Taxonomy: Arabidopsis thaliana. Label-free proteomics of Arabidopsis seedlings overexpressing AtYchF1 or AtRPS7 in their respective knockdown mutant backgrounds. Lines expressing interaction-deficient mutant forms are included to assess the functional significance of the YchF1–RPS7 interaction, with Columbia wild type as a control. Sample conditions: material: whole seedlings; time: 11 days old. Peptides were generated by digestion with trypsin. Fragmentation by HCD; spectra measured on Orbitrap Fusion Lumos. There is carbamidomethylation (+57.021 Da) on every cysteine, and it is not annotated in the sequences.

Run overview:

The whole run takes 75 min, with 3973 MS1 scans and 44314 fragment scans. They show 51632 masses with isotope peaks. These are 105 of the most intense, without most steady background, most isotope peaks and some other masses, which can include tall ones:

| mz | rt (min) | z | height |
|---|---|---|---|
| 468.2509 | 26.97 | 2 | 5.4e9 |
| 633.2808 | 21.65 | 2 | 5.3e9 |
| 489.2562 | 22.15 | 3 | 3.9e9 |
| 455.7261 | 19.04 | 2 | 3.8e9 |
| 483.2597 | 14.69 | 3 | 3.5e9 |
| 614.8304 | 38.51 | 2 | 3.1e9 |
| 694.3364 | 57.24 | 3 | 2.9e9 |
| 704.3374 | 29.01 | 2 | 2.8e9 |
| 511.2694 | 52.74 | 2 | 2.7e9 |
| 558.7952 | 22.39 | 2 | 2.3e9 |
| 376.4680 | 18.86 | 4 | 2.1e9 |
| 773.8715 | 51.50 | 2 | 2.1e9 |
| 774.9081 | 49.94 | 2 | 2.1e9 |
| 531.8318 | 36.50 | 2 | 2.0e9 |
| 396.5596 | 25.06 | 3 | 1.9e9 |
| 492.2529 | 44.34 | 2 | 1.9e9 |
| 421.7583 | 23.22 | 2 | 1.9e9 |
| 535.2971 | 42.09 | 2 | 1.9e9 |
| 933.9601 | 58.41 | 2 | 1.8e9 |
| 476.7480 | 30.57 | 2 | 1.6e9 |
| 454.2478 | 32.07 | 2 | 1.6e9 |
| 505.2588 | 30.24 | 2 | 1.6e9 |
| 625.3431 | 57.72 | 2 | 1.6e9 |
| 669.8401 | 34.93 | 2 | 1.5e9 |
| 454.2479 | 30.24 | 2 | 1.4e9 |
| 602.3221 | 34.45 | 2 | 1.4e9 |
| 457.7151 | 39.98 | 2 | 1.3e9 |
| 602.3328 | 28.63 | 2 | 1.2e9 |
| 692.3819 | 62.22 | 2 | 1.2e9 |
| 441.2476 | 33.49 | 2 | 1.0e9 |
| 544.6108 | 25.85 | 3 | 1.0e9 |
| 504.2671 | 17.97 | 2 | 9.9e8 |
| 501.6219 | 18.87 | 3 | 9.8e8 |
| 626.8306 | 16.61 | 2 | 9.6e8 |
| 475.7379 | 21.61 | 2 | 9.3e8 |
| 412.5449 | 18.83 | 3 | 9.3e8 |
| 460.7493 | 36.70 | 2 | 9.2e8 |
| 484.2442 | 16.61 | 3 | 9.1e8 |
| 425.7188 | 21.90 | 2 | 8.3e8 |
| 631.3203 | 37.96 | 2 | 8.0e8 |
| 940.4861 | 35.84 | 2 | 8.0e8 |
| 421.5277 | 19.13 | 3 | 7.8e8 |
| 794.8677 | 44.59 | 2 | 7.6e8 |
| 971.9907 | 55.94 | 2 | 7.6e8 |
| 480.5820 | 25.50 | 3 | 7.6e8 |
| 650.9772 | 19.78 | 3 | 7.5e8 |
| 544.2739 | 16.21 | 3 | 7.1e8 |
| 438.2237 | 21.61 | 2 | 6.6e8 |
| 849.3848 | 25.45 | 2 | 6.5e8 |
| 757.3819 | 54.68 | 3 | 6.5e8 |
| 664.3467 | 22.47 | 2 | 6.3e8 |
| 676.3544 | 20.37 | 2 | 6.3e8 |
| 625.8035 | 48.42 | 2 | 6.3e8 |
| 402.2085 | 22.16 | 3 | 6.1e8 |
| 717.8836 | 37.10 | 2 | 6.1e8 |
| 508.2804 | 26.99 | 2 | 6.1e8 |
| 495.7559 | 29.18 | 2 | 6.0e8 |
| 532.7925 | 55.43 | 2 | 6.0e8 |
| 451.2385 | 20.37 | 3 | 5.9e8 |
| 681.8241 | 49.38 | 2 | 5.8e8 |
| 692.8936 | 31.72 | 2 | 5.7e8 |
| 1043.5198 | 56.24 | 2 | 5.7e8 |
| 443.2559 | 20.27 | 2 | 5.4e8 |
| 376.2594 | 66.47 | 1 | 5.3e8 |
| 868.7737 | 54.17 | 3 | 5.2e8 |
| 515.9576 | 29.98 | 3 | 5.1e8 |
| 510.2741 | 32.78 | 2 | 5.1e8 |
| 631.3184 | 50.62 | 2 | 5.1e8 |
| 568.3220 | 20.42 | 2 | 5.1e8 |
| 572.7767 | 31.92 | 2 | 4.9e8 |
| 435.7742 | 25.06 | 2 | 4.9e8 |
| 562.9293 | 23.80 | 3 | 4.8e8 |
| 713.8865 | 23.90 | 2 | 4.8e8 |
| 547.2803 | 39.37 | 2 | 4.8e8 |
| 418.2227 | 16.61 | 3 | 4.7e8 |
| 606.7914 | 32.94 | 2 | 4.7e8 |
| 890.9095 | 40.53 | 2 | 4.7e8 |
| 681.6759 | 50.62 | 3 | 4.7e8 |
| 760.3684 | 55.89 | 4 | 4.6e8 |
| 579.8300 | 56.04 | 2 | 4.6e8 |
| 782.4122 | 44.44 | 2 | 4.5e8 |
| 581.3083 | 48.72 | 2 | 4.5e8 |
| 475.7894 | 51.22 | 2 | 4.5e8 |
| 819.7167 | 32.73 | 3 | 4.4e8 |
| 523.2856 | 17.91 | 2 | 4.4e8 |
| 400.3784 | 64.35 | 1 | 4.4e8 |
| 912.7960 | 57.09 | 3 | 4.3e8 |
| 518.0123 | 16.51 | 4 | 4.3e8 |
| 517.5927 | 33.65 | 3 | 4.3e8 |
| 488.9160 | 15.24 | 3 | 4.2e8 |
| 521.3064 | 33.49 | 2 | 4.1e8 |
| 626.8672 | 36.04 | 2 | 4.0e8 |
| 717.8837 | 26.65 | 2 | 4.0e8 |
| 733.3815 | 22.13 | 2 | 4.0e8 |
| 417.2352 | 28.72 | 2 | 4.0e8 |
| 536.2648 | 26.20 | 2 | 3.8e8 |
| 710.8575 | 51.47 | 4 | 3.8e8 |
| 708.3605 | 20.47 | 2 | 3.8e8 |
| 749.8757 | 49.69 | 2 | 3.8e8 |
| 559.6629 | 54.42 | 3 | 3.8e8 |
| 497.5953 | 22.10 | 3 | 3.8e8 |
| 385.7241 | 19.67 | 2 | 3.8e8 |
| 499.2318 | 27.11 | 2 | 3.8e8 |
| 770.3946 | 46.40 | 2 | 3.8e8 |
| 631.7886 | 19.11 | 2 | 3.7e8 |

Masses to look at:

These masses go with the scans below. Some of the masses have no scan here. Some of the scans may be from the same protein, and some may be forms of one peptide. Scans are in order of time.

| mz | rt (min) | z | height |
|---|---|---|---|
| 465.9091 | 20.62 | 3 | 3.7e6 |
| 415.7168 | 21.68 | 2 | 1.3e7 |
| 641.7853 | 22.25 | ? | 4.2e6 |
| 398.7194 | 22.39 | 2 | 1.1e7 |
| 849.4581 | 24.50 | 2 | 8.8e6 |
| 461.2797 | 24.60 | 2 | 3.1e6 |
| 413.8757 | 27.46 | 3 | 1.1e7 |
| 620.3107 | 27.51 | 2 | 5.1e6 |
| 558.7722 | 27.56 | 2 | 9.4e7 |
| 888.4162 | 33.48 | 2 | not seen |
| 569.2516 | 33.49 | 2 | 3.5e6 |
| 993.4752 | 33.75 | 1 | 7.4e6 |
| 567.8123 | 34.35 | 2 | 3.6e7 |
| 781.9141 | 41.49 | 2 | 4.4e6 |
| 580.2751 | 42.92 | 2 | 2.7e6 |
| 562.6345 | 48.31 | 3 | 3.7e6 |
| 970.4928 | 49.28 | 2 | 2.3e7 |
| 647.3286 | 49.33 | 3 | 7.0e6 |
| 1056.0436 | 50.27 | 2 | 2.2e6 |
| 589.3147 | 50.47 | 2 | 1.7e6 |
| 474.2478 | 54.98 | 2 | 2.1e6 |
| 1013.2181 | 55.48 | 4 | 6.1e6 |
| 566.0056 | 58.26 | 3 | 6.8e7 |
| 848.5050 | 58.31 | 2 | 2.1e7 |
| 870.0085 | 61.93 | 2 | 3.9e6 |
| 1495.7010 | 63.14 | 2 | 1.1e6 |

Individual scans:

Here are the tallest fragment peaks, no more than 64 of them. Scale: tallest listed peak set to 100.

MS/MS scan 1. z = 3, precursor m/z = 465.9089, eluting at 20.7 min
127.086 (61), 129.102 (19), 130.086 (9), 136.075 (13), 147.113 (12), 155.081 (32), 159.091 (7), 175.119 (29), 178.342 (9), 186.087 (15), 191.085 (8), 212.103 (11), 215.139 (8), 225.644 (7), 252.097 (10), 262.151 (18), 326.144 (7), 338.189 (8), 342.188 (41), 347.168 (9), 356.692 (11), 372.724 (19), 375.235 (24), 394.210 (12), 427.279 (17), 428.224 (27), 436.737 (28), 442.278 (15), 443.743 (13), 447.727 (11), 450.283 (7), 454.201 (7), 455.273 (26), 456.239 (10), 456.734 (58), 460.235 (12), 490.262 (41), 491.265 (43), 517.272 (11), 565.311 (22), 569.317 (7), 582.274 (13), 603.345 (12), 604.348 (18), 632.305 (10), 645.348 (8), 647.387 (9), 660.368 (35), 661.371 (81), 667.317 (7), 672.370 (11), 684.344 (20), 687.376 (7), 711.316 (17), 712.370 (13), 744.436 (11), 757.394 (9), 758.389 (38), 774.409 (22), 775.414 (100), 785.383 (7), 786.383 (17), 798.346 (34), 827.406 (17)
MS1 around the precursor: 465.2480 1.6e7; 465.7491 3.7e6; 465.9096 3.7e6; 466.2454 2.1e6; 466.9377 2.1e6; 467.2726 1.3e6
Identified fragments:
* 147.11 = y1 +K
* 450.28 = y3 +RF
* 225.64 = y3++
* 565.31 = y4 +D
* 712.37 = y5 +F
* 356.69 = y5++
* 827.41 = y6 +D
* 342.19 = b3 +RAN
* 455.27 = b4 +L
* 569.32 = b5 +N
* 684.34 = b6 +D
* 129.10 = y1-H2O
* 130.09 = y1-NH3
* 667.32 = b6-NH3
* 427.28 = a4
* 460.24 = precursor-NH3+++
Possible peptides:
  RANLNDFDRFK, 0.99
Protein: Large ribosomal subunit protein eL14y (RPL14B, Q9T043)
Looks chimeric with: GPNGLDLSR (2+), giving b2 155.08, y1 175.12, y2 262.15, b4 326.14, y3 375.24, y4 490.26, y5 603.35, y6 660.37, y7 774.41

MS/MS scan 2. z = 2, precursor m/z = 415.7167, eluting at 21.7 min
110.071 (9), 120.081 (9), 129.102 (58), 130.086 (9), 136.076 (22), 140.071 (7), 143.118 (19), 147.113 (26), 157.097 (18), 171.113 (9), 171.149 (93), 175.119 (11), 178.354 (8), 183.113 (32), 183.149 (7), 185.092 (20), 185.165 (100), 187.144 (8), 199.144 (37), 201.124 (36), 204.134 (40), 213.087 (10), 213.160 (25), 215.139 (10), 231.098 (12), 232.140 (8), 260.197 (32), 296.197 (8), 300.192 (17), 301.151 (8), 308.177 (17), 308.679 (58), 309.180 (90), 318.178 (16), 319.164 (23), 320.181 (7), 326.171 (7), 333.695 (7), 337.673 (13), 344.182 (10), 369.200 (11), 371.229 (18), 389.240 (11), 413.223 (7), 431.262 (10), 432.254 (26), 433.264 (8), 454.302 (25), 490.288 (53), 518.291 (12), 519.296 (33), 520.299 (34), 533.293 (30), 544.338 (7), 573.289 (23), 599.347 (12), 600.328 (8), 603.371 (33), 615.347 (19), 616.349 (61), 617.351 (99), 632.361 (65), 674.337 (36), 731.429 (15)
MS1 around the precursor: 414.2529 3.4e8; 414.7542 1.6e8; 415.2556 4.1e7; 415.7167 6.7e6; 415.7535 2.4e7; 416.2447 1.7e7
Identified fragments:
* 175.12 = y1 +R
* 232.14 = y2 +G
* 369.20 = y3 +H
* 573.29 = y5 +GF
* 674.34 = y6 +T
* 337.67 = y6++
* 157.10 = b1 +[Carbamyl]-I
* 129.10 = a1
* 110.07 = immonium H
* 120.08 = immonium F
Possible peptides:
  [Carbamyl]-ITGFHGR, 0.40
  DPQTELK, 0.25
Another sequence also explains some of the peaks.
Protein: Jacalin-related lectin 34 (JAL34, O04310), if the peptide is right

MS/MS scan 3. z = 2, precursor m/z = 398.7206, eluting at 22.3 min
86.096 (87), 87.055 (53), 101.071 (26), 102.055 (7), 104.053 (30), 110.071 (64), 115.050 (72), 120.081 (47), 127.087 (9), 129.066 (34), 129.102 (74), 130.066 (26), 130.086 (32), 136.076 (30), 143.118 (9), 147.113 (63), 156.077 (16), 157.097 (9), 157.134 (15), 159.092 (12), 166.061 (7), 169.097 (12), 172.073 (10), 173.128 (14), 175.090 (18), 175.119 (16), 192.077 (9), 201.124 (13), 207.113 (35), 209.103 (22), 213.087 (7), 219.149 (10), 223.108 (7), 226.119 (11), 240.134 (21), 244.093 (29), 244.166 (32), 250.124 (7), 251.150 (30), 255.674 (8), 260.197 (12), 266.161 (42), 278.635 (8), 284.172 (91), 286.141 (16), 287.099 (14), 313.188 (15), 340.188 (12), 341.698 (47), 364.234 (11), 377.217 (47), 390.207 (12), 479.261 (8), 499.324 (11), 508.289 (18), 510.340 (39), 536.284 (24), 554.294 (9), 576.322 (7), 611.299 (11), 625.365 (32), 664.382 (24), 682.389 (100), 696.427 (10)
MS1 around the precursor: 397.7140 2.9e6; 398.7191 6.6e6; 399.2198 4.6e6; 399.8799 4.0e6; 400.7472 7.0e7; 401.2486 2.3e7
Identified fragments:
* 147.11 = y1 +K
* 284.17 = y2 +H
* 510.34 = y4 +LL
* 255.67 = y4++
* 625.37 = y5 +D
* 313.19 = y5++
* 682.39 = y6 +G
* 341.70 = y6++
* 115.05 = b1 +[Carbamyl]-A
* 172.07 = b2 +G
* 287.10 = b3 +D
* 129.10 = y1-H2O
* 130.09 = y1-NH3
* 266.16 = y2-H2O
* 664.38 = y6-H2O
* 87.06 = a1
* 390.21 = precursor-NH3++
* 251.15 = internal LH
* 286.14 = internal GDL
* 364.23 = internal LLH
* 479.26 = internal DLLH
* 86.10 = immonium L/I
* 110.07 = immonium H
Possible peptides:
  [Carbamyl]-AGDLLHK, 0.90
Protein: Jacalin-related lectin 34 (JAL34, O04310)

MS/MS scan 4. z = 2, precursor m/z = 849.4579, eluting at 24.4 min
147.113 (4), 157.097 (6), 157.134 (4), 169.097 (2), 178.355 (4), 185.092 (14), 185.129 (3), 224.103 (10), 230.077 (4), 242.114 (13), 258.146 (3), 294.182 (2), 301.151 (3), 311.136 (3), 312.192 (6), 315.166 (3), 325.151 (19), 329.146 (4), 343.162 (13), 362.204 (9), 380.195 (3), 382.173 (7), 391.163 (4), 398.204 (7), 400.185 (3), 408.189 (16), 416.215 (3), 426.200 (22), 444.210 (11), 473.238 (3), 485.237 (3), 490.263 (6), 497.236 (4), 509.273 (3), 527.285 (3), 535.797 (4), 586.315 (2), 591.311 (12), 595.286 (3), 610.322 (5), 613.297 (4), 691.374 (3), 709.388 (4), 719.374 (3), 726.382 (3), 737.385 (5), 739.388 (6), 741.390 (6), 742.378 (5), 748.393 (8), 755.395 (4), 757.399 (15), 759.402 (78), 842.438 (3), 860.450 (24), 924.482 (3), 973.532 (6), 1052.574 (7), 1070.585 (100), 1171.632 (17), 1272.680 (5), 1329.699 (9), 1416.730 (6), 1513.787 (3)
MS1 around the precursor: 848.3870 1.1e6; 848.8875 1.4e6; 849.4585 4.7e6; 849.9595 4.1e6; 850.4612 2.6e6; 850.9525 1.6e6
Identified fragments:
* 147.11 = y1 +K
* 362.20 = y3 +SQ
* 490.26 = y4 +Q
* 591.31 = y5 +T
* 759.40 = y7 +PA
* 860.45 = y8 +T
* 973.53 = y9 +L
* 1070.59 = y10 +P
* 535.80 = y10++
* 1171.63 = y11 +T
* 586.32 = y11++
* 1272.68 = y12 +T
* 1329.70 = y13 +G
* 1416.73 = y14 +S
* 1513.79 = y15 +P
* 757.40 = y15++
* 185.13 = b2 +LA
* 527.29 = b6
* 258.15 = y2-NH3
* 473.24 = y4-NH3
* 741.39 = y7-H2O
* 742.38 = y7-NH3
* 842.44 = y8-H2O
* 1052.57 = y10-H2O
* 748.39 = y15-H2O++
* 509.27 = b6-H2O
* 610.32 = b7-H2O
* 157.13 = a2
* 157.10 = internal PS-CO
* 169.10 = internal AP
* 185.09 = internal PS
* 224.10 = internal PSG-H2O
* 242.11 = internal PSG
* 294.18 = internal TPL-H2O
* 301.15 = internal ATQ
* 312.19 = internal TPL
* 343.16 = internal PSGT
* 398.20 = internal PATQ
* 444.21 = internal PSGTT
* 485.24 = internal PATQS
* 613.30 = internal PATQSQ
Possible peptides:
  LAPSGTTPLTPATQSQK, 0.99
Protein: Jacalin-related lectin 34 (JAL34, O04310)

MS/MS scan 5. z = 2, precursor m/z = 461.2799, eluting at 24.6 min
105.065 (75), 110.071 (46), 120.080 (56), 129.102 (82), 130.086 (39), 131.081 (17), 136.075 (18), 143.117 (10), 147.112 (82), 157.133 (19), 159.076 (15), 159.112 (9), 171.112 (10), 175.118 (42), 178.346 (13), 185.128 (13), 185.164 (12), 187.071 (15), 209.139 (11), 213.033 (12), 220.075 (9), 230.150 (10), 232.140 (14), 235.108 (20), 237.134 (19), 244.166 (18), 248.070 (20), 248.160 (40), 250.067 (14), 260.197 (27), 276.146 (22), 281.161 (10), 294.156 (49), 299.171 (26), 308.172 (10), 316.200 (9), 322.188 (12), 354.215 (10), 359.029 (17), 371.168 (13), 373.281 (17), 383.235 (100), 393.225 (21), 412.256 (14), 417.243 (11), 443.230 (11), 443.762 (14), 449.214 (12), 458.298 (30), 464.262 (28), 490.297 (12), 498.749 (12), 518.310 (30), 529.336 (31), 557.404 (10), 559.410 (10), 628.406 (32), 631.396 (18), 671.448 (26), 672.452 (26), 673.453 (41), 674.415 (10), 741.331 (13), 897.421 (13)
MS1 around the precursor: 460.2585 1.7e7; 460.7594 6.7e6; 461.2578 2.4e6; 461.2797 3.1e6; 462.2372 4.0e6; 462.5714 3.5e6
Identified fragments:
* 147.11 = y1 +K
* 248.16 = y2 +T
* 458.30 = y4 +PI
* 529.34 = y5 +A
* 628.41 = y6 +V
* 383.24 = y7++ +H
* 294.16 = b3 +GVH
* 393.23 = b4 +V
* 464.26 = b5 +A
* 281.16 = b6++ +P
* 130.09 = y1-NH3
* 230.15 = y2-H2O
* 276.15 = b3-H2O
* 129.10 = a2
* 143.12 = internal VA-CO
* 171.11 = internal VA
* 209.14 = internal VH-CO
* 237.13 = internal VH
* 308.17 = internal HVA
* 110.07 = immonium H
Possible peptides:
  GVHVAPITK, 0.99
Protein: Jacalin-related lectin 34 (JAL34, O04310)

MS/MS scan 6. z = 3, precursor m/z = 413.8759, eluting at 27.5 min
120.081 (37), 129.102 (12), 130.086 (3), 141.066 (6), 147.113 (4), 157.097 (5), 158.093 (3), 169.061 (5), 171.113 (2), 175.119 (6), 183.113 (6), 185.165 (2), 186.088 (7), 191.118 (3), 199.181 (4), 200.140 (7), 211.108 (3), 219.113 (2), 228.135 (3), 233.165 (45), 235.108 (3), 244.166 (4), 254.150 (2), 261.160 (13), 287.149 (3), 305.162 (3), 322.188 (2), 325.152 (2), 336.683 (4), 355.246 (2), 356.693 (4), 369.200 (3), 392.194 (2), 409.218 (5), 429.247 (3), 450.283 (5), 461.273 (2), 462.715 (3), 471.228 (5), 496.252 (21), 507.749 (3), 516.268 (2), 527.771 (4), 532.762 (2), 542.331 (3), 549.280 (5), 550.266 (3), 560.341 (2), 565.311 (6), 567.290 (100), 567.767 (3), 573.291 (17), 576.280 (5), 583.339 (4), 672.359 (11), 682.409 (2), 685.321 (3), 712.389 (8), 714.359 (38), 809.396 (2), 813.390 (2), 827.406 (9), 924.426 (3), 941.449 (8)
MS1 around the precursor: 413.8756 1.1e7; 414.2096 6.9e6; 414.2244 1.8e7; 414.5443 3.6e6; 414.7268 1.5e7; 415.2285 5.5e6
Relative to scan 1, this peptide measures about 156.10 Da lighter. Shared peaks include that scan's y1, y3, y4, y5++ and y6. Shifted by that mass: scan 1's b3 to 186.09 (b2 here).
Identified fragments:
* 147.11 = y1 +K
* 450.28 = y3 +RF
* 565.31 = y4 +D
* 356.69 = y5++ +F
* 827.41 = y6 +D
* 941.45 = y7 +N
* 471.23 = y7++
* 527.77 = y8++ +L
* 186.09 = b2 +AN
* 129.10 = y1-H2O
* 130.09 = y1-NH3
* 809.40 = y6-H2O
* 924.43 = y7-NH3
* 462.72 = y7-NH3++
* 576.28 = y9-NH3++
* 169.06 = b2-NH3
* 158.09 = a2
* 120.08 = immonium F
Possible peptides:
  ANLNDFDRFK, 0.99
Protein: Large ribosomal subunit protein eL14y (RPL14B, Q9T043)
Looks chimeric with: LFASSFR (2+), giving y1 175.12, b2 261.16, y2 322.19, y3 409.22, y4 496.25, y5 567.29, y6 714.36

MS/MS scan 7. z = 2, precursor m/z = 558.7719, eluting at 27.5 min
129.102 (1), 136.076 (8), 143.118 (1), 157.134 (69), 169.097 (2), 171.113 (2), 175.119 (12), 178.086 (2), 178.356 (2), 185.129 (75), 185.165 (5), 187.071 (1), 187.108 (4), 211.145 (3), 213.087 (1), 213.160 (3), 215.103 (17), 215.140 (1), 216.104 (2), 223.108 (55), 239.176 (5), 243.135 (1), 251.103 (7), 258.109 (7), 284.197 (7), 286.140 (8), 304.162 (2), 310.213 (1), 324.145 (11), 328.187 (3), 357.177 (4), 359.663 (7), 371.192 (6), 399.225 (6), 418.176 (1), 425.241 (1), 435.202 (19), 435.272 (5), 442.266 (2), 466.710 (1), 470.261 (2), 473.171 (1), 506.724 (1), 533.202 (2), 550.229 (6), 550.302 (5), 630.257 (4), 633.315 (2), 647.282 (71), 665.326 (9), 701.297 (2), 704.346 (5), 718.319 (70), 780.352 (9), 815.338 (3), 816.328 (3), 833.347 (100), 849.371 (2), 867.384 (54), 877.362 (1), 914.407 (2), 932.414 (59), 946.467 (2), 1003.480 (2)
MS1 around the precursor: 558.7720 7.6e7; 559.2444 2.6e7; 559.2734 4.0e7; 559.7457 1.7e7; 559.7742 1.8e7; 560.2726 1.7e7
Identified fragments:
* 175.12 = y1 +R
* 304.16 = y2 +E
* 435.20 = y3 +M
* 550.23 = y4 +D
* 647.28 = y5 +P
* 324.15 = y5++
* 718.32 = y6 +A
* 359.66 = y6++
* 833.35 = y7 +D
* 932.41 = y8 +V
* 466.71 = y8++
* 185.13 = b2 +AL
* 284.20 = b3 +V
* 399.23 = b4 +D
* 470.26 = b5 +A
* 418.18 = y3-NH3
* 533.20 = y4-NH3
* 630.26 = y5-NH3
* 701.30 = y6-NH3
* 815.34 = y7-H2O
* 914.41 = y8-H2O
* 157.13 = a2
* 442.27 = a5
* 169.10 = internal AP
* 185.17 = internal LV-CO
* 187.07 = internal DA
* 187.11 = internal VD-CO
* 213.09 = internal PD
* 213.16 = internal LV
* 215.10 = internal VD
* 286.14 = internal VDA
* 328.19 = internal LVD
* 473.17 = internal PDME
Possible peptides:
  ALVDAPDMER, 0.99
Protein: Large ribosomal subunit protein eL14y (RPL14B, Q9T043) (or a close relative)
Looks chimeric with: SYSDDDFIR (2+), giving b2 251.10, y3 435.27, y4 550.30, y5 665.33, y6 780.35, y7 867.38

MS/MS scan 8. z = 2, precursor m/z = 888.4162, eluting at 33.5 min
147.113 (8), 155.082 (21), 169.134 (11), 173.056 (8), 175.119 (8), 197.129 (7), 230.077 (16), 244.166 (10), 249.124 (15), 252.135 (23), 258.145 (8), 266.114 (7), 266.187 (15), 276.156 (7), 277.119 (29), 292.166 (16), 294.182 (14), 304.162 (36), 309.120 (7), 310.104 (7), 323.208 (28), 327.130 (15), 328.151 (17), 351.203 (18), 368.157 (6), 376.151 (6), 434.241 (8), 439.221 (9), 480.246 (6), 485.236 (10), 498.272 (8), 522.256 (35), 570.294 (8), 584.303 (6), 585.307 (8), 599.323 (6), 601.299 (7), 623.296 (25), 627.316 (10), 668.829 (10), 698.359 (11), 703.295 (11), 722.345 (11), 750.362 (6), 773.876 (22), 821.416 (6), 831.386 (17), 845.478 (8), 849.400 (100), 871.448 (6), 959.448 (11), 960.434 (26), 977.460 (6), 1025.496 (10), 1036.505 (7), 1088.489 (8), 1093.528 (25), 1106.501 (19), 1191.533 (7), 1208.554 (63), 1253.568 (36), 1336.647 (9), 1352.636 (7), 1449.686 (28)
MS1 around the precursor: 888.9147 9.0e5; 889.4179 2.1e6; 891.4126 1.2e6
Identified fragments:
* 175.12 = y1 +R
* 304.16 = y2 +E
* 722.35 = y6
* 821.42 = y7 +V
* 1036.51 = y9 +SQ
* 1093.53 = y10 +G
* 1208.55 = y11 +N[Deamidated]
* 1336.65 = y12 +K
* 668.83 = y12++
* 750.36 = y13++ +Y
* 277.12 = b2 +FE
* 1191.53 = y11-NH3
* 249.12 = a2
Possible peptides:
  FEYKN[Deamidated]GSQVVFGDER, 0.99
Protein: Jacalin-related lectin 34 (JAL34, O04310)

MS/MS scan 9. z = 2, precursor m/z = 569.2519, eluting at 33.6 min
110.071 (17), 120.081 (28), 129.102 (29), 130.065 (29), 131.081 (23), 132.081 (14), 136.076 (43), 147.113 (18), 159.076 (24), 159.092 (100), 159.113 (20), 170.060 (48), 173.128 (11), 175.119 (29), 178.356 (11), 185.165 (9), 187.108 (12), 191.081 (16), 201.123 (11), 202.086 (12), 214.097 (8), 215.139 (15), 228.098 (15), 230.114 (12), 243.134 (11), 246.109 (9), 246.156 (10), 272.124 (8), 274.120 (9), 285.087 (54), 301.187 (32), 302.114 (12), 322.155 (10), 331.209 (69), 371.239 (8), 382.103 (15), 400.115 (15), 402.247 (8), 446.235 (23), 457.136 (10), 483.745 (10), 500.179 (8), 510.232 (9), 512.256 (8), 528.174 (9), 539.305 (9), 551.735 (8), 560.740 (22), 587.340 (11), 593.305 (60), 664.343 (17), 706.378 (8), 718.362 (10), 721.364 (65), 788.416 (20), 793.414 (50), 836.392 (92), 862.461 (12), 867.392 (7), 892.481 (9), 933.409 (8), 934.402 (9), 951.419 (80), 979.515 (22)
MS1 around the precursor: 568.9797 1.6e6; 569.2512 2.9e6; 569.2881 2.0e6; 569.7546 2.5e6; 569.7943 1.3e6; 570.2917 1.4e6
Identified fragments:
* 175.12 = y1 +R
* 331.21 = y3 +GV
* 446.24 = y4 +D
* 593.31 = y5 +F
* 664.34 = y6 +A
* 721.36 = y7 +G
* 836.39 = y8 +D
* 951.42 = y9 +D
* 302.11 = b2 +WD
* 933.41 = y9-H2O
* 274.12 = a2
* 560.74 = precursor-NH3++
* 272.12 = internal DGV
* 120.08 = immonium F
* 159.09 = immonium W
Possible peptides:
  WDDGAFDGVR, 0.99
Protein: Jacalin-related lectin 34 (JAL34, O04310) (or a close relative)

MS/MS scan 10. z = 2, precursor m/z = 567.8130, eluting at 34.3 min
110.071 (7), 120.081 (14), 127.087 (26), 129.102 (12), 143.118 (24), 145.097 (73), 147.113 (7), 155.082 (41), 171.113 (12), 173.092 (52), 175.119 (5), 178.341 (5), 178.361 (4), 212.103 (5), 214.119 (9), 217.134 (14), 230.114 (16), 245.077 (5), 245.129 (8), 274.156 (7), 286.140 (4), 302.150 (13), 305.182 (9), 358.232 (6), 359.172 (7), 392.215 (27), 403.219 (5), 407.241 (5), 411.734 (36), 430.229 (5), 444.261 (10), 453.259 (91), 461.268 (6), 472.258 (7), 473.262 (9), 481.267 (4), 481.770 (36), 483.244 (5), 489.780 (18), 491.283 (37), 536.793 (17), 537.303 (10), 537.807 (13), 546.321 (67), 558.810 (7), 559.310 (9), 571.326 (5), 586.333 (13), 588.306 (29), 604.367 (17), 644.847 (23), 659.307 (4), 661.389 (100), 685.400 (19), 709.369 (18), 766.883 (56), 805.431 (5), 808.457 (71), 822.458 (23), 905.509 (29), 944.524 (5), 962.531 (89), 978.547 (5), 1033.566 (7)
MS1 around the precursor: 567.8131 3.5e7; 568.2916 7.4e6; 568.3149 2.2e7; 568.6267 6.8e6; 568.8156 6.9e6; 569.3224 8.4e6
Identified fragments:
* 147.11 = y1 +K
* 305.18 = y3 +GT
* 392.22 = y4 +S
* 491.28 = y5 +V
* 604.37 = y6 +I
* 661.39 = y7 +G
* 808.46 = y8 +F
* 905.51 = y9 +P
* 453.26 = y9++
* 962.53 = y10 +G
* 481.77 = y10++
* 1033.57 = y11 +A
* 173.09 = b2 +TA
* 230.11 = b3 +G
* 129.10 = y1-H2O
* 944.52 = y10-H2O
* 155.08 = b2-H2O
* 212.10 = b3-H2O
* 145.10 = a2
* 558.81 = precursor-H2O++
* 143.12 = internal GI-CO
* 171.11 = internal GI
* 217.13 = internal PF-CO
* 245.13 = internal PF
* 302.15 = internal GPF
* 359.17 = internal GPFG
* 120.08 = immonium F
* 559.31 = precursor-H2O++ 13C
Possible peptides:
  TAGPFGIVSGTK, 0.99
Protein: Jacalin-related lectin 34 (JAL34, O04310)

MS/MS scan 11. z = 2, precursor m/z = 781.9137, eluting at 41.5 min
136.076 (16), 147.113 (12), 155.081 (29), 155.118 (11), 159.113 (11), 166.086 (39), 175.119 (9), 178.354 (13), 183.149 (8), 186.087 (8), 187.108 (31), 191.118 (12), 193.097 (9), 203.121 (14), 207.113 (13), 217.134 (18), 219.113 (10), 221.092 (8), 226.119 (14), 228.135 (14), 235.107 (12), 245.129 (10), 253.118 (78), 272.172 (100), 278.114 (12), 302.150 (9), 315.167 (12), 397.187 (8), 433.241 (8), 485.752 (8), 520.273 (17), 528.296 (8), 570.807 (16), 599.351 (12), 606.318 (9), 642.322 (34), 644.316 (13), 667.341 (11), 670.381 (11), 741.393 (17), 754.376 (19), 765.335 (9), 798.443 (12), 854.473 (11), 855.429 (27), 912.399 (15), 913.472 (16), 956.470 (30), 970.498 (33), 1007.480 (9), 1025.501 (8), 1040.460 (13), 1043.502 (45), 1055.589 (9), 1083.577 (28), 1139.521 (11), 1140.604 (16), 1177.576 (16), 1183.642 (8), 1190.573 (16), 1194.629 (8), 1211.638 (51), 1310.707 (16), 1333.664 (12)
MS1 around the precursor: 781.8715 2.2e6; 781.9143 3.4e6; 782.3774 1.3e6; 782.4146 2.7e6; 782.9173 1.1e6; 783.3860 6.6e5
Identified fragments:
* 166.09 = y1 +F
* 253.12 = y2 +S
* 599.35 = b6
* 670.38 = b7 +A
* 798.44 = b8 +Q
* 913.47 = b9 +D
* 970.50 = b10 +G
* 485.75 = b10++
* 1083.58 = b11 +I
* 1140.60 = b12 +G
* 570.81 = b12++
* 1211.64 = b13 +A
* 606.32 = b13++
* 1310.71 = b14 +V
* 235.11 = y2-H2O
* 1194.63 = b13-NH3
* 1055.59 = a11
* 1183.64 = a13
* 228.14 = internal GIG
* 315.17 = internal GAVS
Possible peptides:
  KVSVGQAQDGIGAVSF, 0.99
Protein: Jacalin-related lectin 34 (JAL34, O04310)

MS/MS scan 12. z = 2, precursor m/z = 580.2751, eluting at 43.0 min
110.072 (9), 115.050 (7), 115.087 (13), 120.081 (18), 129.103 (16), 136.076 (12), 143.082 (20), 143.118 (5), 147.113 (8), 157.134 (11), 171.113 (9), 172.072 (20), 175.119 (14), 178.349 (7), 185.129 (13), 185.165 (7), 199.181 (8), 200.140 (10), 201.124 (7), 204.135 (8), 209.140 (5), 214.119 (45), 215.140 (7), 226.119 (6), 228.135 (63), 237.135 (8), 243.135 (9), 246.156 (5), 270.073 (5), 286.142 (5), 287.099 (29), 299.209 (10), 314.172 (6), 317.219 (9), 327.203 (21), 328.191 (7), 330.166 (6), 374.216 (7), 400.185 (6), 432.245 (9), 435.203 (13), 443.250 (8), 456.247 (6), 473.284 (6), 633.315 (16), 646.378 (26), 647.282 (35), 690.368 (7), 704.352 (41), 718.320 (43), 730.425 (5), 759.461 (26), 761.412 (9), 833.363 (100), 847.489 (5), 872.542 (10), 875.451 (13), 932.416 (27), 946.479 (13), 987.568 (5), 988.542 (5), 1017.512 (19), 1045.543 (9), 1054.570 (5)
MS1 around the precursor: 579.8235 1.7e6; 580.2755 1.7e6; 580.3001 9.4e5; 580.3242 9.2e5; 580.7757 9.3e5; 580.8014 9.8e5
Compared with scan 7, the neutral mass is about 43.01 Da heavier. The peaks in common include scan 7's y1, y3, y5, y6 and y8. Shifted by that mass: that scan's b2 to 228.14, b3 to 327.20.
Identified fragments:
* 175.12 = y1 +R
* 435.20 = y3 +ME
* 647.28 = y5 +PD
* 718.32 = y6 +A
* 932.42 = y8 +VD
* 115.05 = b1 +[Carbamyl]-A
* 228.14 = b2 +L
* 327.20 = b3 +V
* 200.14 = a2
* 299.21 = a3
* 286.14 = internal VDA
Possible peptides:
  [Carbamyl]-ALVDAPDMER, 0.85
Protein: Large ribosomal subunit protein eL14y (RPL14B, Q9T043) (or a close relative)

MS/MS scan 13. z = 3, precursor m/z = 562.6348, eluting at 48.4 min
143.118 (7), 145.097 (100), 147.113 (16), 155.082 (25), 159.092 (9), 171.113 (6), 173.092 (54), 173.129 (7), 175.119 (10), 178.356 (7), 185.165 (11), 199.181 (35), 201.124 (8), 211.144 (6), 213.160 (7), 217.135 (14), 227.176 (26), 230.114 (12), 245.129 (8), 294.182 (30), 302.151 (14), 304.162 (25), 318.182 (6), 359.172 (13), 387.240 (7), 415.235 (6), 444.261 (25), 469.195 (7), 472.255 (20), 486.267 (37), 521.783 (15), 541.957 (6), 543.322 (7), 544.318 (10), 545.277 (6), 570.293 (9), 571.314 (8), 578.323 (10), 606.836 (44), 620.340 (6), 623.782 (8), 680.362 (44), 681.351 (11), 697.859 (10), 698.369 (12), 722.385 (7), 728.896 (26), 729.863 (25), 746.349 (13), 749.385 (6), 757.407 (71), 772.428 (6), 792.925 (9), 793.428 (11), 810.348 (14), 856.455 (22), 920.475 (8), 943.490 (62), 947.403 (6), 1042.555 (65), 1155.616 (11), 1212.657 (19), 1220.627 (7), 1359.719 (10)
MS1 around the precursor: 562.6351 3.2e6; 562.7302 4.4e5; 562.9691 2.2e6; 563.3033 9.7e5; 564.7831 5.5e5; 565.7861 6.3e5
Compared with scan 10, this peptide measures about 551.27 Da heavier. Shared peaks include scan 10's b2, b3 and y1. Moved by the same mass, divided by the ion's charge: that scan's y3 to 856.46 (y7 here), y4 to 943.49 (y8 here), y5 to 1042.56 (y9 here), y7 to 1212.66 (y11 here), y9++ to 728.90 (y13++ here).
Identified fragments:
* 147.11 = y1 +K
* 294.18 = y2 +F
* 570.29 = y4 +FE
* 856.46 = y7 +GTK
* 943.49 = y8 +S
* 1042.56 = y9 +V
* 521.78 = y9++
* 578.32 = y10++ +I
* 1212.66 = y11 +G
* 606.84 = y11++
* 728.90 = y13++ +PF
* 486.27 = y13+++
* 757.41 = y14++ +G
* 792.93 = y15++ +A
* 173.09 = b2 +TA
* 230.11 = b3 +G
* 155.08 = b2-H2O
* 145.10 = a2
* 143.12 = internal GI-CO
* 171.11 = internal GI
* 185.17 = internal IV-CO
* 213.16 = internal IV
* 217.14 = internal PF-CO
* 245.13 = internal PF
* 302.15 = internal GPF
* 318.18 = internal FGI
* 359.17 = internal GPFG
* 415.24 = internal PFGI
* 793.43 = y15++ 13C
Possible peptides:
  TAGPFGIVSGTKFEFK, 0.99
Protein: Jacalin-related lectin 34 (JAL34, O04310)

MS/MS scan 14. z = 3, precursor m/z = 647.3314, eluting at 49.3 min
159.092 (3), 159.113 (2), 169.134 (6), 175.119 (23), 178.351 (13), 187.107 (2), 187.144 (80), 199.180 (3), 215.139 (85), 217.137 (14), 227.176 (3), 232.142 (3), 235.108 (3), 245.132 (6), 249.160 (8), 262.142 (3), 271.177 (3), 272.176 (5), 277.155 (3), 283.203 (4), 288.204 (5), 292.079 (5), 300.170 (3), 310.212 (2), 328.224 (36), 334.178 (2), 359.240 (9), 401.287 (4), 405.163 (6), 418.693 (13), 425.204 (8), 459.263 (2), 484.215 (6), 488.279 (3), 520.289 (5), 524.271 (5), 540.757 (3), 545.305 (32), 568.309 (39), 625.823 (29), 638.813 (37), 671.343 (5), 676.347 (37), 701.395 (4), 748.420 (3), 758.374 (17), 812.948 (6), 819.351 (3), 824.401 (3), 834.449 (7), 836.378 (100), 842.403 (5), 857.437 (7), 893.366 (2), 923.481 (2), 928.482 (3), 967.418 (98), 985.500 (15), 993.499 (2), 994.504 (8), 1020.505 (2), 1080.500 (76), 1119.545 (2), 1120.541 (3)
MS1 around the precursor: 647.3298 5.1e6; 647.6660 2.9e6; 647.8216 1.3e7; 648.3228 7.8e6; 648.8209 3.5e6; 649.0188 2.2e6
Identified fragments:
* 262.14 = y2 +DK
* 425.20 = y3 +Y
* 524.27 = y4 +V
* 671.34 = y5 +F
* 758.37 = y6 +S
* 857.44 = y7 +V
* 928.48 = y8 +A
* 985.50 = y9 +G
* 187.11 = b2 +VS
* 842.40 = b9
* 824.40 = b9-H2O
* 994.50 = b11-H2O
* 159.11 = a2
Possible peptides:
  VSVGQAQDGIGAVSFVYDK, 0.90
Protein: Jacalin-related lectin 34 (JAL34, O04310)
Looks chimeric with: TLLMCMGEALR (2+), giving y1 175.12, b2 215.14, y2 288.20, b3 328.22, y3 359.24, b4 459.26, y5 545.31, y6 676.35, y7 836.38, y8 967.42, y9 1080.50

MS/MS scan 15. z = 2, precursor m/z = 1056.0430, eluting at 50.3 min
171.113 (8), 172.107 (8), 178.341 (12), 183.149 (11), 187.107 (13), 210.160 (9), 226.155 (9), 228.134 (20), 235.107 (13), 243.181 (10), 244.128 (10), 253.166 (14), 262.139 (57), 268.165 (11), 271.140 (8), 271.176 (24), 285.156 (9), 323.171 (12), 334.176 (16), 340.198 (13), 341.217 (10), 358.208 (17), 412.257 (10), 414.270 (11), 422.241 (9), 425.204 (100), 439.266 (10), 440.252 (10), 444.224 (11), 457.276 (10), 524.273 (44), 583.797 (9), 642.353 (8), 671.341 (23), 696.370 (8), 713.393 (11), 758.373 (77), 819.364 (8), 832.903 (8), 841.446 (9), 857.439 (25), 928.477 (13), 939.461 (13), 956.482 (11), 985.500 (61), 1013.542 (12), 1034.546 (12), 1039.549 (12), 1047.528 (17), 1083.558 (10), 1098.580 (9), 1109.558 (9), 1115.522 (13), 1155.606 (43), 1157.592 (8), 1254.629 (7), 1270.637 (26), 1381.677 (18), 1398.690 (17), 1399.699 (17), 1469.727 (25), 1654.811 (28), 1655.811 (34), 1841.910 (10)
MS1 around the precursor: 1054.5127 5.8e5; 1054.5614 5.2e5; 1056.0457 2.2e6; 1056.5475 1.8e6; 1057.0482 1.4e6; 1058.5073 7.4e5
Compared with scan 14, the neutral mass is about 171.10 Da heavier. Shared peaks include scan 14's y2, y3, y4, y5, y6, y7, y8 and y9. Moved by the same mass: scan 14's b2 to 358.21 (b3 here).
Identified fragments:
* 262.14 = y2 +DK
* 425.20 = y3 +Y
* 524.27 = y4 +V
* 671.34 = y5 +F
* 758.37 = y6 +S
* 857.44 = y7 +V
* 928.48 = y8 +A
* 985.50 = y9 +G
* 1098.58 = y10 +I
* 1155.61 = y11 +G
* 1270.64 = y12 +D
* 1398.69 = y13 +Q
* 1469.73 = y14 +A
* 1654.81 = y16 +GQ
* 172.11 = b1 +[Carbamyl]-K
* 271.18 = b2 +V
* 358.21 = b3 +S
* 457.28 = b4 +V
* 642.35 = b6 +GQ
* 713.39 = b7 +A
* 841.45 = b8 +Q
* 956.48 = b9 +D
* 1254.63 = b13
* 244.13 = y2-H2O
* 1381.68 = y13-NH3
* 253.17 = b2-H2O
* 340.20 = b3-H2O
* 439.27 = b4-H2O
* 440.25 = b4-NH3
* 696.37 = b7-NH3
* 939.46 = b9-NH3
* 1109.56 = b11-NH3
* 583.80 = b12-NH3++
* 243.18 = a2
* 1047.53 = precursor-NH3++
* 171.11 = internal GI
* 187.11 = internal VS
* 228.13 = internal GIG
* 235.11 = internal SF
* 285.16 = internal VGQ
* 334.18 = internal VSF
* 341.22 = internal IGAV
* 1399.70 = y13 13C
* 1655.81 = y16 13C
Possible peptides:
  [Carbamyl]-KVSVGQAQDGIGAVSFVYDK, 0.90
Protein: Jacalin-related lectin 34 (JAL34, O04310)

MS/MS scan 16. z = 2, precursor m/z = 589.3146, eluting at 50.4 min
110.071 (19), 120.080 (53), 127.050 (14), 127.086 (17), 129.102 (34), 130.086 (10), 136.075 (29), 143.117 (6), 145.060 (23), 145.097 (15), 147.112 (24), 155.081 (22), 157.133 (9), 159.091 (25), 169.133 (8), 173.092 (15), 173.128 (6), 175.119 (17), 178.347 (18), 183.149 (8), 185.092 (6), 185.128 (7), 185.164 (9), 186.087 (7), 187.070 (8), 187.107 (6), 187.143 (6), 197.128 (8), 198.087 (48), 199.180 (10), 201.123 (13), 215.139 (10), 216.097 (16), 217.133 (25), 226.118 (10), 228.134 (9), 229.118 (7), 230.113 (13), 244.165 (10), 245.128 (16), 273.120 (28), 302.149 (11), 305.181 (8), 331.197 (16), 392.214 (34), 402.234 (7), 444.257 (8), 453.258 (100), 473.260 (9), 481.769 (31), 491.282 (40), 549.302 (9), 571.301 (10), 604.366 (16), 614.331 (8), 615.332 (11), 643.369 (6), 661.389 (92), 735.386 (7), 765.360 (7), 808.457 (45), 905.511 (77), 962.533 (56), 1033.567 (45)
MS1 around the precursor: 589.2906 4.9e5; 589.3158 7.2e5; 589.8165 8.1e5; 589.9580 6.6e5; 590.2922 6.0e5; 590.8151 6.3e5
Relative to scan 10, the neutral mass is about 43.00 Da heavier. Recurring here: that scan's y6, y7, y8, y9, y9++, y10, y10++ and y11. Shifted by that mass: scan 10's b2 to 216.10, b3 to 273.12.
Identified fragments:
* 147.11 = y1 +K
* 305.18 = y3 +GT
* 392.21 = y4 +S
* 491.28 = y5 +V
* 604.37 = y6 +I
* 661.39 = y7 +G
* 331.20 = y7++
* 808.46 = y8 +F
* 905.51 = y9 +P
* 453.26 = y9++
* 962.53 = y10 +G
* 481.77 = y10++
* 1033.57 = y11 +A
* 145.06 = b1 +[Carbamyl]-T
* 216.10 = b2 +A
* 273.12 = b3 +G
* 129.10 = y1-H2O
* 130.09 = y1-NH3
* 444.26 = y9-H2O++
* 473.26 = y10-NH3++
* 198.09 = b2-H2O
* 127.09 = internal GP-CO
* 155.08 = internal GP
* 187.11 = internal VS
* 217.13 = internal PF-CO
* 226.12 = internal AGP
* 245.13 = internal PF
* 302.15 = internal GPF
* 120.08 = immonium F
Possible peptides:
  [Carbamyl]-TAGPFGIVSGTK, 0.85
Protein: Jacalin-related lectin 34 (JAL34, O04310)

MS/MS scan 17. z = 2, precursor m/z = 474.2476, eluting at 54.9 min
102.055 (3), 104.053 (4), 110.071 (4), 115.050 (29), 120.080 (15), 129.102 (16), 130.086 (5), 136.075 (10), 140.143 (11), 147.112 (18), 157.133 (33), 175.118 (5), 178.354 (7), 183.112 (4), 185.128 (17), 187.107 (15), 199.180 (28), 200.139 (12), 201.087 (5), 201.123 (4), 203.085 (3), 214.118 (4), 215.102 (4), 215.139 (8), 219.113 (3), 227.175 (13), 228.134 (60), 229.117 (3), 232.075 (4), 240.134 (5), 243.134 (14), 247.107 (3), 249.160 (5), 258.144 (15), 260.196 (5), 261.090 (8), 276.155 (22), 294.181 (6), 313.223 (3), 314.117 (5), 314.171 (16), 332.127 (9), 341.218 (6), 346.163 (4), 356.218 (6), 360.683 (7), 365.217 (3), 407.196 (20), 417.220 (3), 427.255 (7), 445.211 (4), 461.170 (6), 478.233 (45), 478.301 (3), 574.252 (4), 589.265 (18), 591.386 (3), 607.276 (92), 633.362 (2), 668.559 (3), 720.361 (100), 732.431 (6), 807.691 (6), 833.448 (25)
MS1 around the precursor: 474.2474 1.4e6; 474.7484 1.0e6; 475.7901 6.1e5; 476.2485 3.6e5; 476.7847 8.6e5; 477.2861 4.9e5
Identified fragments:
* 147.11 = y1 +K
* 276.16 = y2 +E
* 407.20 = y3 +M
* 478.23 = y4 +A
* 607.28 = y5 +E
* 720.36 = y6 +I
* 360.68 = y6++
* 833.45 = y7 +L
* 115.05 = b1 +[Carbamyl]-A
* 228.13 = b2 +L
* 341.22 = b3 +I
* 129.10 = y1-H2O
* 130.09 = y1-NH3
* 258.14 = y2-H2O
* 589.27 = y5-H2O
* 200.14 = a2
* 313.22 = a3
* 199.18 = internal LI-CO
* 201.09 = internal EA
* 203.09 = internal AM
* 215.14 = internal IE-CO
* 227.18 = internal LI
* 243.13 = internal IE
* 261.09 = internal ME
* 314.12 = internal EAM-H2O
* 314.17 = internal IEA
* 332.13 = internal EAM
* 356.22 = internal LIE
* 427.26 = internal LIEA
* 445.21 = internal IEAM
* 461.17 = internal EAME
* 102.06 = immonium E
* 104.05 = immonium M
Possible peptides:
  [Carbamyl]-ALIEAMEK, 0.85
Protein: Large ribosomal subunit protein eL14y (RPL14B, Q9T043)

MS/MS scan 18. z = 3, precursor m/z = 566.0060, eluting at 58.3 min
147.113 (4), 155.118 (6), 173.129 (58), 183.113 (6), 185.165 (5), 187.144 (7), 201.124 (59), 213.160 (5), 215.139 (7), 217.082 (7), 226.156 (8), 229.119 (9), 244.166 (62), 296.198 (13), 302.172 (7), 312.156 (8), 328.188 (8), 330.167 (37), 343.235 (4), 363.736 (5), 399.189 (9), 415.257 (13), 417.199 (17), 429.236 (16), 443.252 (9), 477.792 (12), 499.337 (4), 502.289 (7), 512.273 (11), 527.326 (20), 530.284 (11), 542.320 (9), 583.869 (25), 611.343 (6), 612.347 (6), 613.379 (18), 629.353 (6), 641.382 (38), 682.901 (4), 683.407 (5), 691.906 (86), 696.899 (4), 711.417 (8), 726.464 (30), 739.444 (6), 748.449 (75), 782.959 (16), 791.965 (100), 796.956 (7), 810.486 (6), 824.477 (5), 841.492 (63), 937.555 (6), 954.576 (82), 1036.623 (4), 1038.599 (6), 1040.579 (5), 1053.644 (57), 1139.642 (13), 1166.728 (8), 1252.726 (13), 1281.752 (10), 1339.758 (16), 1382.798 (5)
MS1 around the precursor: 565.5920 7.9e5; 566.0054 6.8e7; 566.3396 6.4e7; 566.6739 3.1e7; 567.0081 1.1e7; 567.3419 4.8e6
Identified fragments:
* 147.11 = y1 +K
* 244.17 = y2 +P
* 343.24 = y3 +V
* 499.34 = y4 +R
* 613.38 = y5 +N
* 726.46 = y6 +I
* 363.74 = y6++
* 841.49 = y7 +D
* 954.58 = y8 +I
* 477.79 = y8++
* 1053.64 = y9 +V
* 527.33 = y9++
* 1166.73 = y10 +I
* 583.87 = y10++
* 1281.75 = y11 +D
* 641.38 = y11++
* 1382.80 = y12 +T
* 691.91 = y12++
* 748.45 = y13++ +L
* 791.97 = y14++ +S
* 201.12 = b2 +LS
* 415.26 = b4 +LT
* 530.28 = b5 +D
* 226.16 = y2-H2O
* 937.56 = y8-NH3
* 1036.62 = y9-NH3
* 682.90 = y12-H2O++
* 739.44 = y13-H2O++
* 782.96 = y14-H2O++
* 183.11 = b2-H2O
* 296.20 = b3-H2O
* 512.27 = b5-H2O
* 173.13 = a2
* 502.29 = a5
* 185.17 = internal IV-CO
* 187.14 = internal LT-CO
* 213.16 = internal IV
* 215.14 = internal LT
* 217.08 = internal TD
* 229.12 = internal DI
* 302.17 = internal SLT
* 312.16 = internal LTD-H2O
* 328.19 = internal DIV
* 330.17 = internal LTD
* 417.20 = internal SLTD
* 429.24 = internal TDIV
* 443.25 = internal LTDI
* 683.41 = y12-H2O++ 13C
Possible peptides:
  LSLTDIVIDINRVPK, 0.99
Protein: Large ribosomal subunit protein eL14y (RPL14B, Q9T043) (or a close relative)

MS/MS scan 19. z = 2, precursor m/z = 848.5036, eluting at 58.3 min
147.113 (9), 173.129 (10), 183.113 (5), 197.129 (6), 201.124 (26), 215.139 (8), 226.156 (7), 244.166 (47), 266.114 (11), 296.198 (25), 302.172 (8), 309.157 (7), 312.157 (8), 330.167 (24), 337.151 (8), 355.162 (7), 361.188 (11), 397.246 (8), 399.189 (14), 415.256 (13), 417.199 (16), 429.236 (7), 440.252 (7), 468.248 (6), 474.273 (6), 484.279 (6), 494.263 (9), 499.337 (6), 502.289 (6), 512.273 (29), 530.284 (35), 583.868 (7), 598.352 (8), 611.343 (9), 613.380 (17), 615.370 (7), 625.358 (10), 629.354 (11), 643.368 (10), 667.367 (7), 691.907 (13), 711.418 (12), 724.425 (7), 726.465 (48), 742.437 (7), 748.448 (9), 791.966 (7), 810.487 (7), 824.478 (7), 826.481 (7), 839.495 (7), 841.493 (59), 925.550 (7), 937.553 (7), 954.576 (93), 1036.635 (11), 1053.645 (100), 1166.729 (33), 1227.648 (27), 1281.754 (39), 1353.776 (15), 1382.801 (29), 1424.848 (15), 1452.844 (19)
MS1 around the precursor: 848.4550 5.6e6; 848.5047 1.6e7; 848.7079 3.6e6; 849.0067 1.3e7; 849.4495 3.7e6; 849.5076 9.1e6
The same neutral mass as scan 18, at another charge and at about the same time. Shared peaks include scan 18's y9, y10, y10++, y11, y12, y12++, y13++ and y14++.
Identified fragments:
* 147.11 = y1 +K
* 244.17 = y2 +P
* 499.34 = y4 +RV
* 613.38 = y5 +N
* 726.47 = y6 +I
* 841.49 = y7 +D
* 954.58 = y8 +I
* 1053.65 = y9 +V
* 1166.73 = y10 +I
* 583.87 = y10++
* 1281.75 = y11 +D
* 1382.80 = y12 +T
* 691.91 = y12++
* 748.45 = y13++ +L
* 791.97 = y14++ +S
* 201.12 = b2 +LS
* 415.26 = b4 +LT
* 530.28 = b5 +D
* 643.37 = b6 +I
* 742.44 = b7 +V
* 1353.78 = b12
* 1452.84 = b13 +V
* 226.16 = y2-H2O
* 937.55 = y8-NH3
* 183.11 = b2-H2O
* 296.20 = b3-H2O
* 397.25 = b4-H2O
* 512.27 = b5-H2O
* 625.36 = b6-H2O
* 724.43 = b7-H2O
* 173.13 = a2
* 502.29 = a5
* 615.37 = a6
* 1424.85 = a13
* 839.50 = precursor-H2O++
* 197.13 = internal VP
* 215.14 = internal LT
* 302.17 = internal SLT
* 312.16 = internal LTD-H2O
* 330.17 = internal LTD
* 417.20 = internal SLTD
* 429.24 = internal TDIV
Possible peptides:
  LSLTDIVIDINRVPK, 0.99
Protein: Large ribosomal subunit protein eL14y (RPL14B, Q9T043) (or a close relative)

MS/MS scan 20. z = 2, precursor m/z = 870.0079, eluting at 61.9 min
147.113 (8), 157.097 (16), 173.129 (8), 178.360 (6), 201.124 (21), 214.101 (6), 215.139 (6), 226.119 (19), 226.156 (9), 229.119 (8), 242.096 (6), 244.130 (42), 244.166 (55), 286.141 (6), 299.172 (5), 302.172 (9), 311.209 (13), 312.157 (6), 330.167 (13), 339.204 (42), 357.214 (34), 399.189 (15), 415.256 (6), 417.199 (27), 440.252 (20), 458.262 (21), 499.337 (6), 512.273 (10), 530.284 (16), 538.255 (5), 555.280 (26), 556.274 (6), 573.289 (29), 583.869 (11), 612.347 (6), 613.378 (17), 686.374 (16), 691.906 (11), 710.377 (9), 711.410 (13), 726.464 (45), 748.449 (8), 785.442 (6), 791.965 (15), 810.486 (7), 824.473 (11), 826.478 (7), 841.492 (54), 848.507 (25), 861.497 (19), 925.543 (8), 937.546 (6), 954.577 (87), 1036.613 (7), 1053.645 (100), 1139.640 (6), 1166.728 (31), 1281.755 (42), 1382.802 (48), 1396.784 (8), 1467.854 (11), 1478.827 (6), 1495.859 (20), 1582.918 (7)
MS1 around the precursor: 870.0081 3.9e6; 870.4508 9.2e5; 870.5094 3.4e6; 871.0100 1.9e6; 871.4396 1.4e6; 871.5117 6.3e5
Relative to scan 18, this peptide measures about 43.01 Da heavier. The peaks in common include that scan's y9, y10, y10++, y11, y12, y12++, y13++ and y14++. Moved by the same mass: that scan's b2 to 244.13, b4 to 458.26, b5 to 573.29.
Identified fragments:
* 147.11 = y1 +K
* 244.17 = y2 +P
* 499.34 = y4 +RV
* 613.38 = y5 +N
* 726.46 = y6 +I
* 841.49 = y7 +D
* 954.58 = y8 +I
* 1053.65 = y9 +V
* 1166.73 = y10 +I
* 583.87 = y10++
* 1281.76 = y11 +D
* 1382.80 = y12 +T
* 691.91 = y12++
* 748.45 = y13++ +L
* 1582.92 = y14 +S
* 791.97 = y14++
* 157.10 = b1 +[Carbamyl]-L
* 244.13 = b2 +S
* 357.21 = b3 +L
* 458.26 = b4 +T
* 573.29 = b5 +D
* 686.37 = b6 +I
* 785.44 = b7 +V
* 1396.78 = b12
* 1495.86 = b13 +V
* 226.16 = y2-H2O
* 937.55 = y8-NH3
* 1036.61 = y9-NH3
* 226.12 = b2-H2O
* 339.20 = b3-H2O
* 440.25 = b4-H2O
* 555.28 = b5-H2O
* 1478.83 = b13-NH3
* 1467.85 = a13
* 861.50 = precursor-NH3++
* 173.13 = internal SL-CO
* 201.12 = internal SL
* 215.14 = internal LT
* 229.12 = internal DI
* 302.17 = internal SLT
* 312.16 = internal LTD-H2O
* 330.17 = internal LTD
* 417.20 = internal SLTD
Possible peptides:
  [Carbamyl]-LSLTDIVIDINRVPK, 0.85
Protein: Large ribosomal subunit protein eL14y (RPL14B, Q9T043) (or a close relative)

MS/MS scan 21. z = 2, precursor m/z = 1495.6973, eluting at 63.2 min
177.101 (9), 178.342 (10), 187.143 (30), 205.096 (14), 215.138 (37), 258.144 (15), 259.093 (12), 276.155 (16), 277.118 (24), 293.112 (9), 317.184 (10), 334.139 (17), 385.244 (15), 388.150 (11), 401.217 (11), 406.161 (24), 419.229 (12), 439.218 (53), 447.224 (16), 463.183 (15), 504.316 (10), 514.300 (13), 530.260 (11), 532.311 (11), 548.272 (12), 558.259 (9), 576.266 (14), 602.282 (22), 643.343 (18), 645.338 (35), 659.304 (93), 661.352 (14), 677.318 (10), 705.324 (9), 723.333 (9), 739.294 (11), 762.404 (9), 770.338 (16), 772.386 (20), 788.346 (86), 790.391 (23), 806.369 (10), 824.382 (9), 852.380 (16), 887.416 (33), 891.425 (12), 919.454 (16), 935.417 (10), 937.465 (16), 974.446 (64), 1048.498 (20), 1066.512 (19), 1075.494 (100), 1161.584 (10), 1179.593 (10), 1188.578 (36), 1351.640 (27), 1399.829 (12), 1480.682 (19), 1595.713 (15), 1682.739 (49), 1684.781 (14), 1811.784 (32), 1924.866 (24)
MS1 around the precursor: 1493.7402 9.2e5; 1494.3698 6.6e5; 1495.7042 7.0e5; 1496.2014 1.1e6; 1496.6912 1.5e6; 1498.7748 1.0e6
Identified fragments:
* 276.16 = y2 +EK
* 439.22 = y3 +Y
* 602.28 = y4 +Y
* 659.30 = y5 +G
* 788.35 = y6 +E
* 887.42 = y7 +V
* 974.45 = y8 +S
* 1075.49 = y9 +T
* 1188.58 = y10 +I
* 1351.64 = y11 +Y
* 1480.68 = y12 +E
* 1595.71 = y13 +D
* 1682.74 = y14 +S
* 1811.78 = y15 +E
* 1924.87 = y16 +L
* 215.14 = b2 +TL
* 385.24 = b4 +LG
* 532.31 = b5 +F
* 661.35 = b6 +E
* 790.39 = b7 +E
* 937.47 = b8 +F
* 1066.51 = b9 +E
* 1179.59 = b10 +L
* 258.14 = y2-H2O
* 770.34 = y6-H2O
* 514.30 = b5-H2O
* 643.34 = b6-H2O
* 772.39 = b7-H2O
* 919.45 = b8-H2O
* 1048.50 = b9-H2O
* 1161.58 = b10-H2O
* 187.14 = a2
* 504.32 = a5
* 762.40 = a7
* 177.10 = internal GF-CO
* 205.10 = internal GF
* 259.09 = internal EE
* 277.12 = internal FE
* 293.11 = internal EY
* 334.14 = internal GFE
* 388.15 = internal FEE-H2O
* 406.16 = internal FEE
* 447.22 = internal LGFE
* 463.18 = internal GFEE
Possible peptides:
  TLLGFEEFELESDEYITSVEGYYEK, 0.99
Protein: Jacalin-related lectin 34 (JAL34, O04310)

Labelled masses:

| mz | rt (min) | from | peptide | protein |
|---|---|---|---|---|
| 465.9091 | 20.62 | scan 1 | RANLNDFDRFK | RPL14B |
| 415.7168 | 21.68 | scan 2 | [Carbamyl]-ITGFHGR (only a guess) | JAL34, if the peptide is right |
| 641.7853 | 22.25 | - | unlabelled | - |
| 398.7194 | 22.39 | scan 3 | [Carbamyl]-AGDLLHK | JAL34 |
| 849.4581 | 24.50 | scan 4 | LAPSGTTPLTPATQSQK | JAL34 |
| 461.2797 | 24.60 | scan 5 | GVHVAPITK | JAL34 |
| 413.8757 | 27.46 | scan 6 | ANLNDFDRFK | RPL14B |
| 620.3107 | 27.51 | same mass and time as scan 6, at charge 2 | ANLNDFDRFK | RPL14B |
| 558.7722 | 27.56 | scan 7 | ALVDAPDMER | RPL14B (or a close relative) |
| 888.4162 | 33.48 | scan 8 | FEYKN[Deamidated]GSQVVFGDER | JAL34 |
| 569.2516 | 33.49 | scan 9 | WDDGAFDGVR | JAL34 (or a close relative) |
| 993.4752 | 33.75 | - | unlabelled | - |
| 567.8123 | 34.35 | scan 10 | TAGPFGIVSGTK | JAL34 |
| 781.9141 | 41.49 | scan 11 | KVSVGQAQDGIGAVSF | JAL34 |
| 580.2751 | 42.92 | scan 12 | [Carbamyl]-ALVDAPDMER | RPL14B (or a close relative) |
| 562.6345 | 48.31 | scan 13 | TAGPFGIVSGTKFEFK | JAL34 |
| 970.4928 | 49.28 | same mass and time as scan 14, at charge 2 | VSVGQAQDGIGAVSFVYDK | JAL34 |
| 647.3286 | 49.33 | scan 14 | VSVGQAQDGIGAVSFVYDK | JAL34 |
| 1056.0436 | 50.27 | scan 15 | [Carbamyl]-KVSVGQAQDGIGAVSFVYDK | JAL34 |
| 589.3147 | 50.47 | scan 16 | [Carbamyl]-TAGPFGIVSGTK | JAL34 |
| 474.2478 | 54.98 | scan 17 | [Carbamyl]-ALIEAMEK | RPL14B |
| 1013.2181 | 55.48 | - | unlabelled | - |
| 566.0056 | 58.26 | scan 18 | LSLTDIVIDINRVPK | RPL14B (or a close relative) |
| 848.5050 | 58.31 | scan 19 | LSLTDIVIDINRVPK | RPL14B (or a close relative) |
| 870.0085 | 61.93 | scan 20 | [Carbamyl]-LSLTDIVIDINRVPK | RPL14B (or a close relative) |
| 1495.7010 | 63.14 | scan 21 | TLLGFEEFELESDEYITSVEGYYEK | JAL34 |

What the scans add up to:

- Scans 1, 6, 7, 12, 17, 18, 19 and 20: 5 peptides of Large ribosomal subunit protein eL14y (RPL14B, Q9T043). These scans cover residues 36-45, 53-67, 70-77 and 99-109 of its 134 residues. 2 of the peptides could also come from a close relative.
- Scans 3, 4, 5, 8, 9, 10, 11, 13, 14, 15, 16 and 21: 11 peptides of Jacalin-related lectin 34 (JAL34, O04310). These scans cover residues 445-459, 463-487, 507-522, 546-562, 574-603, 689-695 and 697-705 of its 705 residues. 1 of the peptides could also come from a close relative. Scan 2 may belong here too.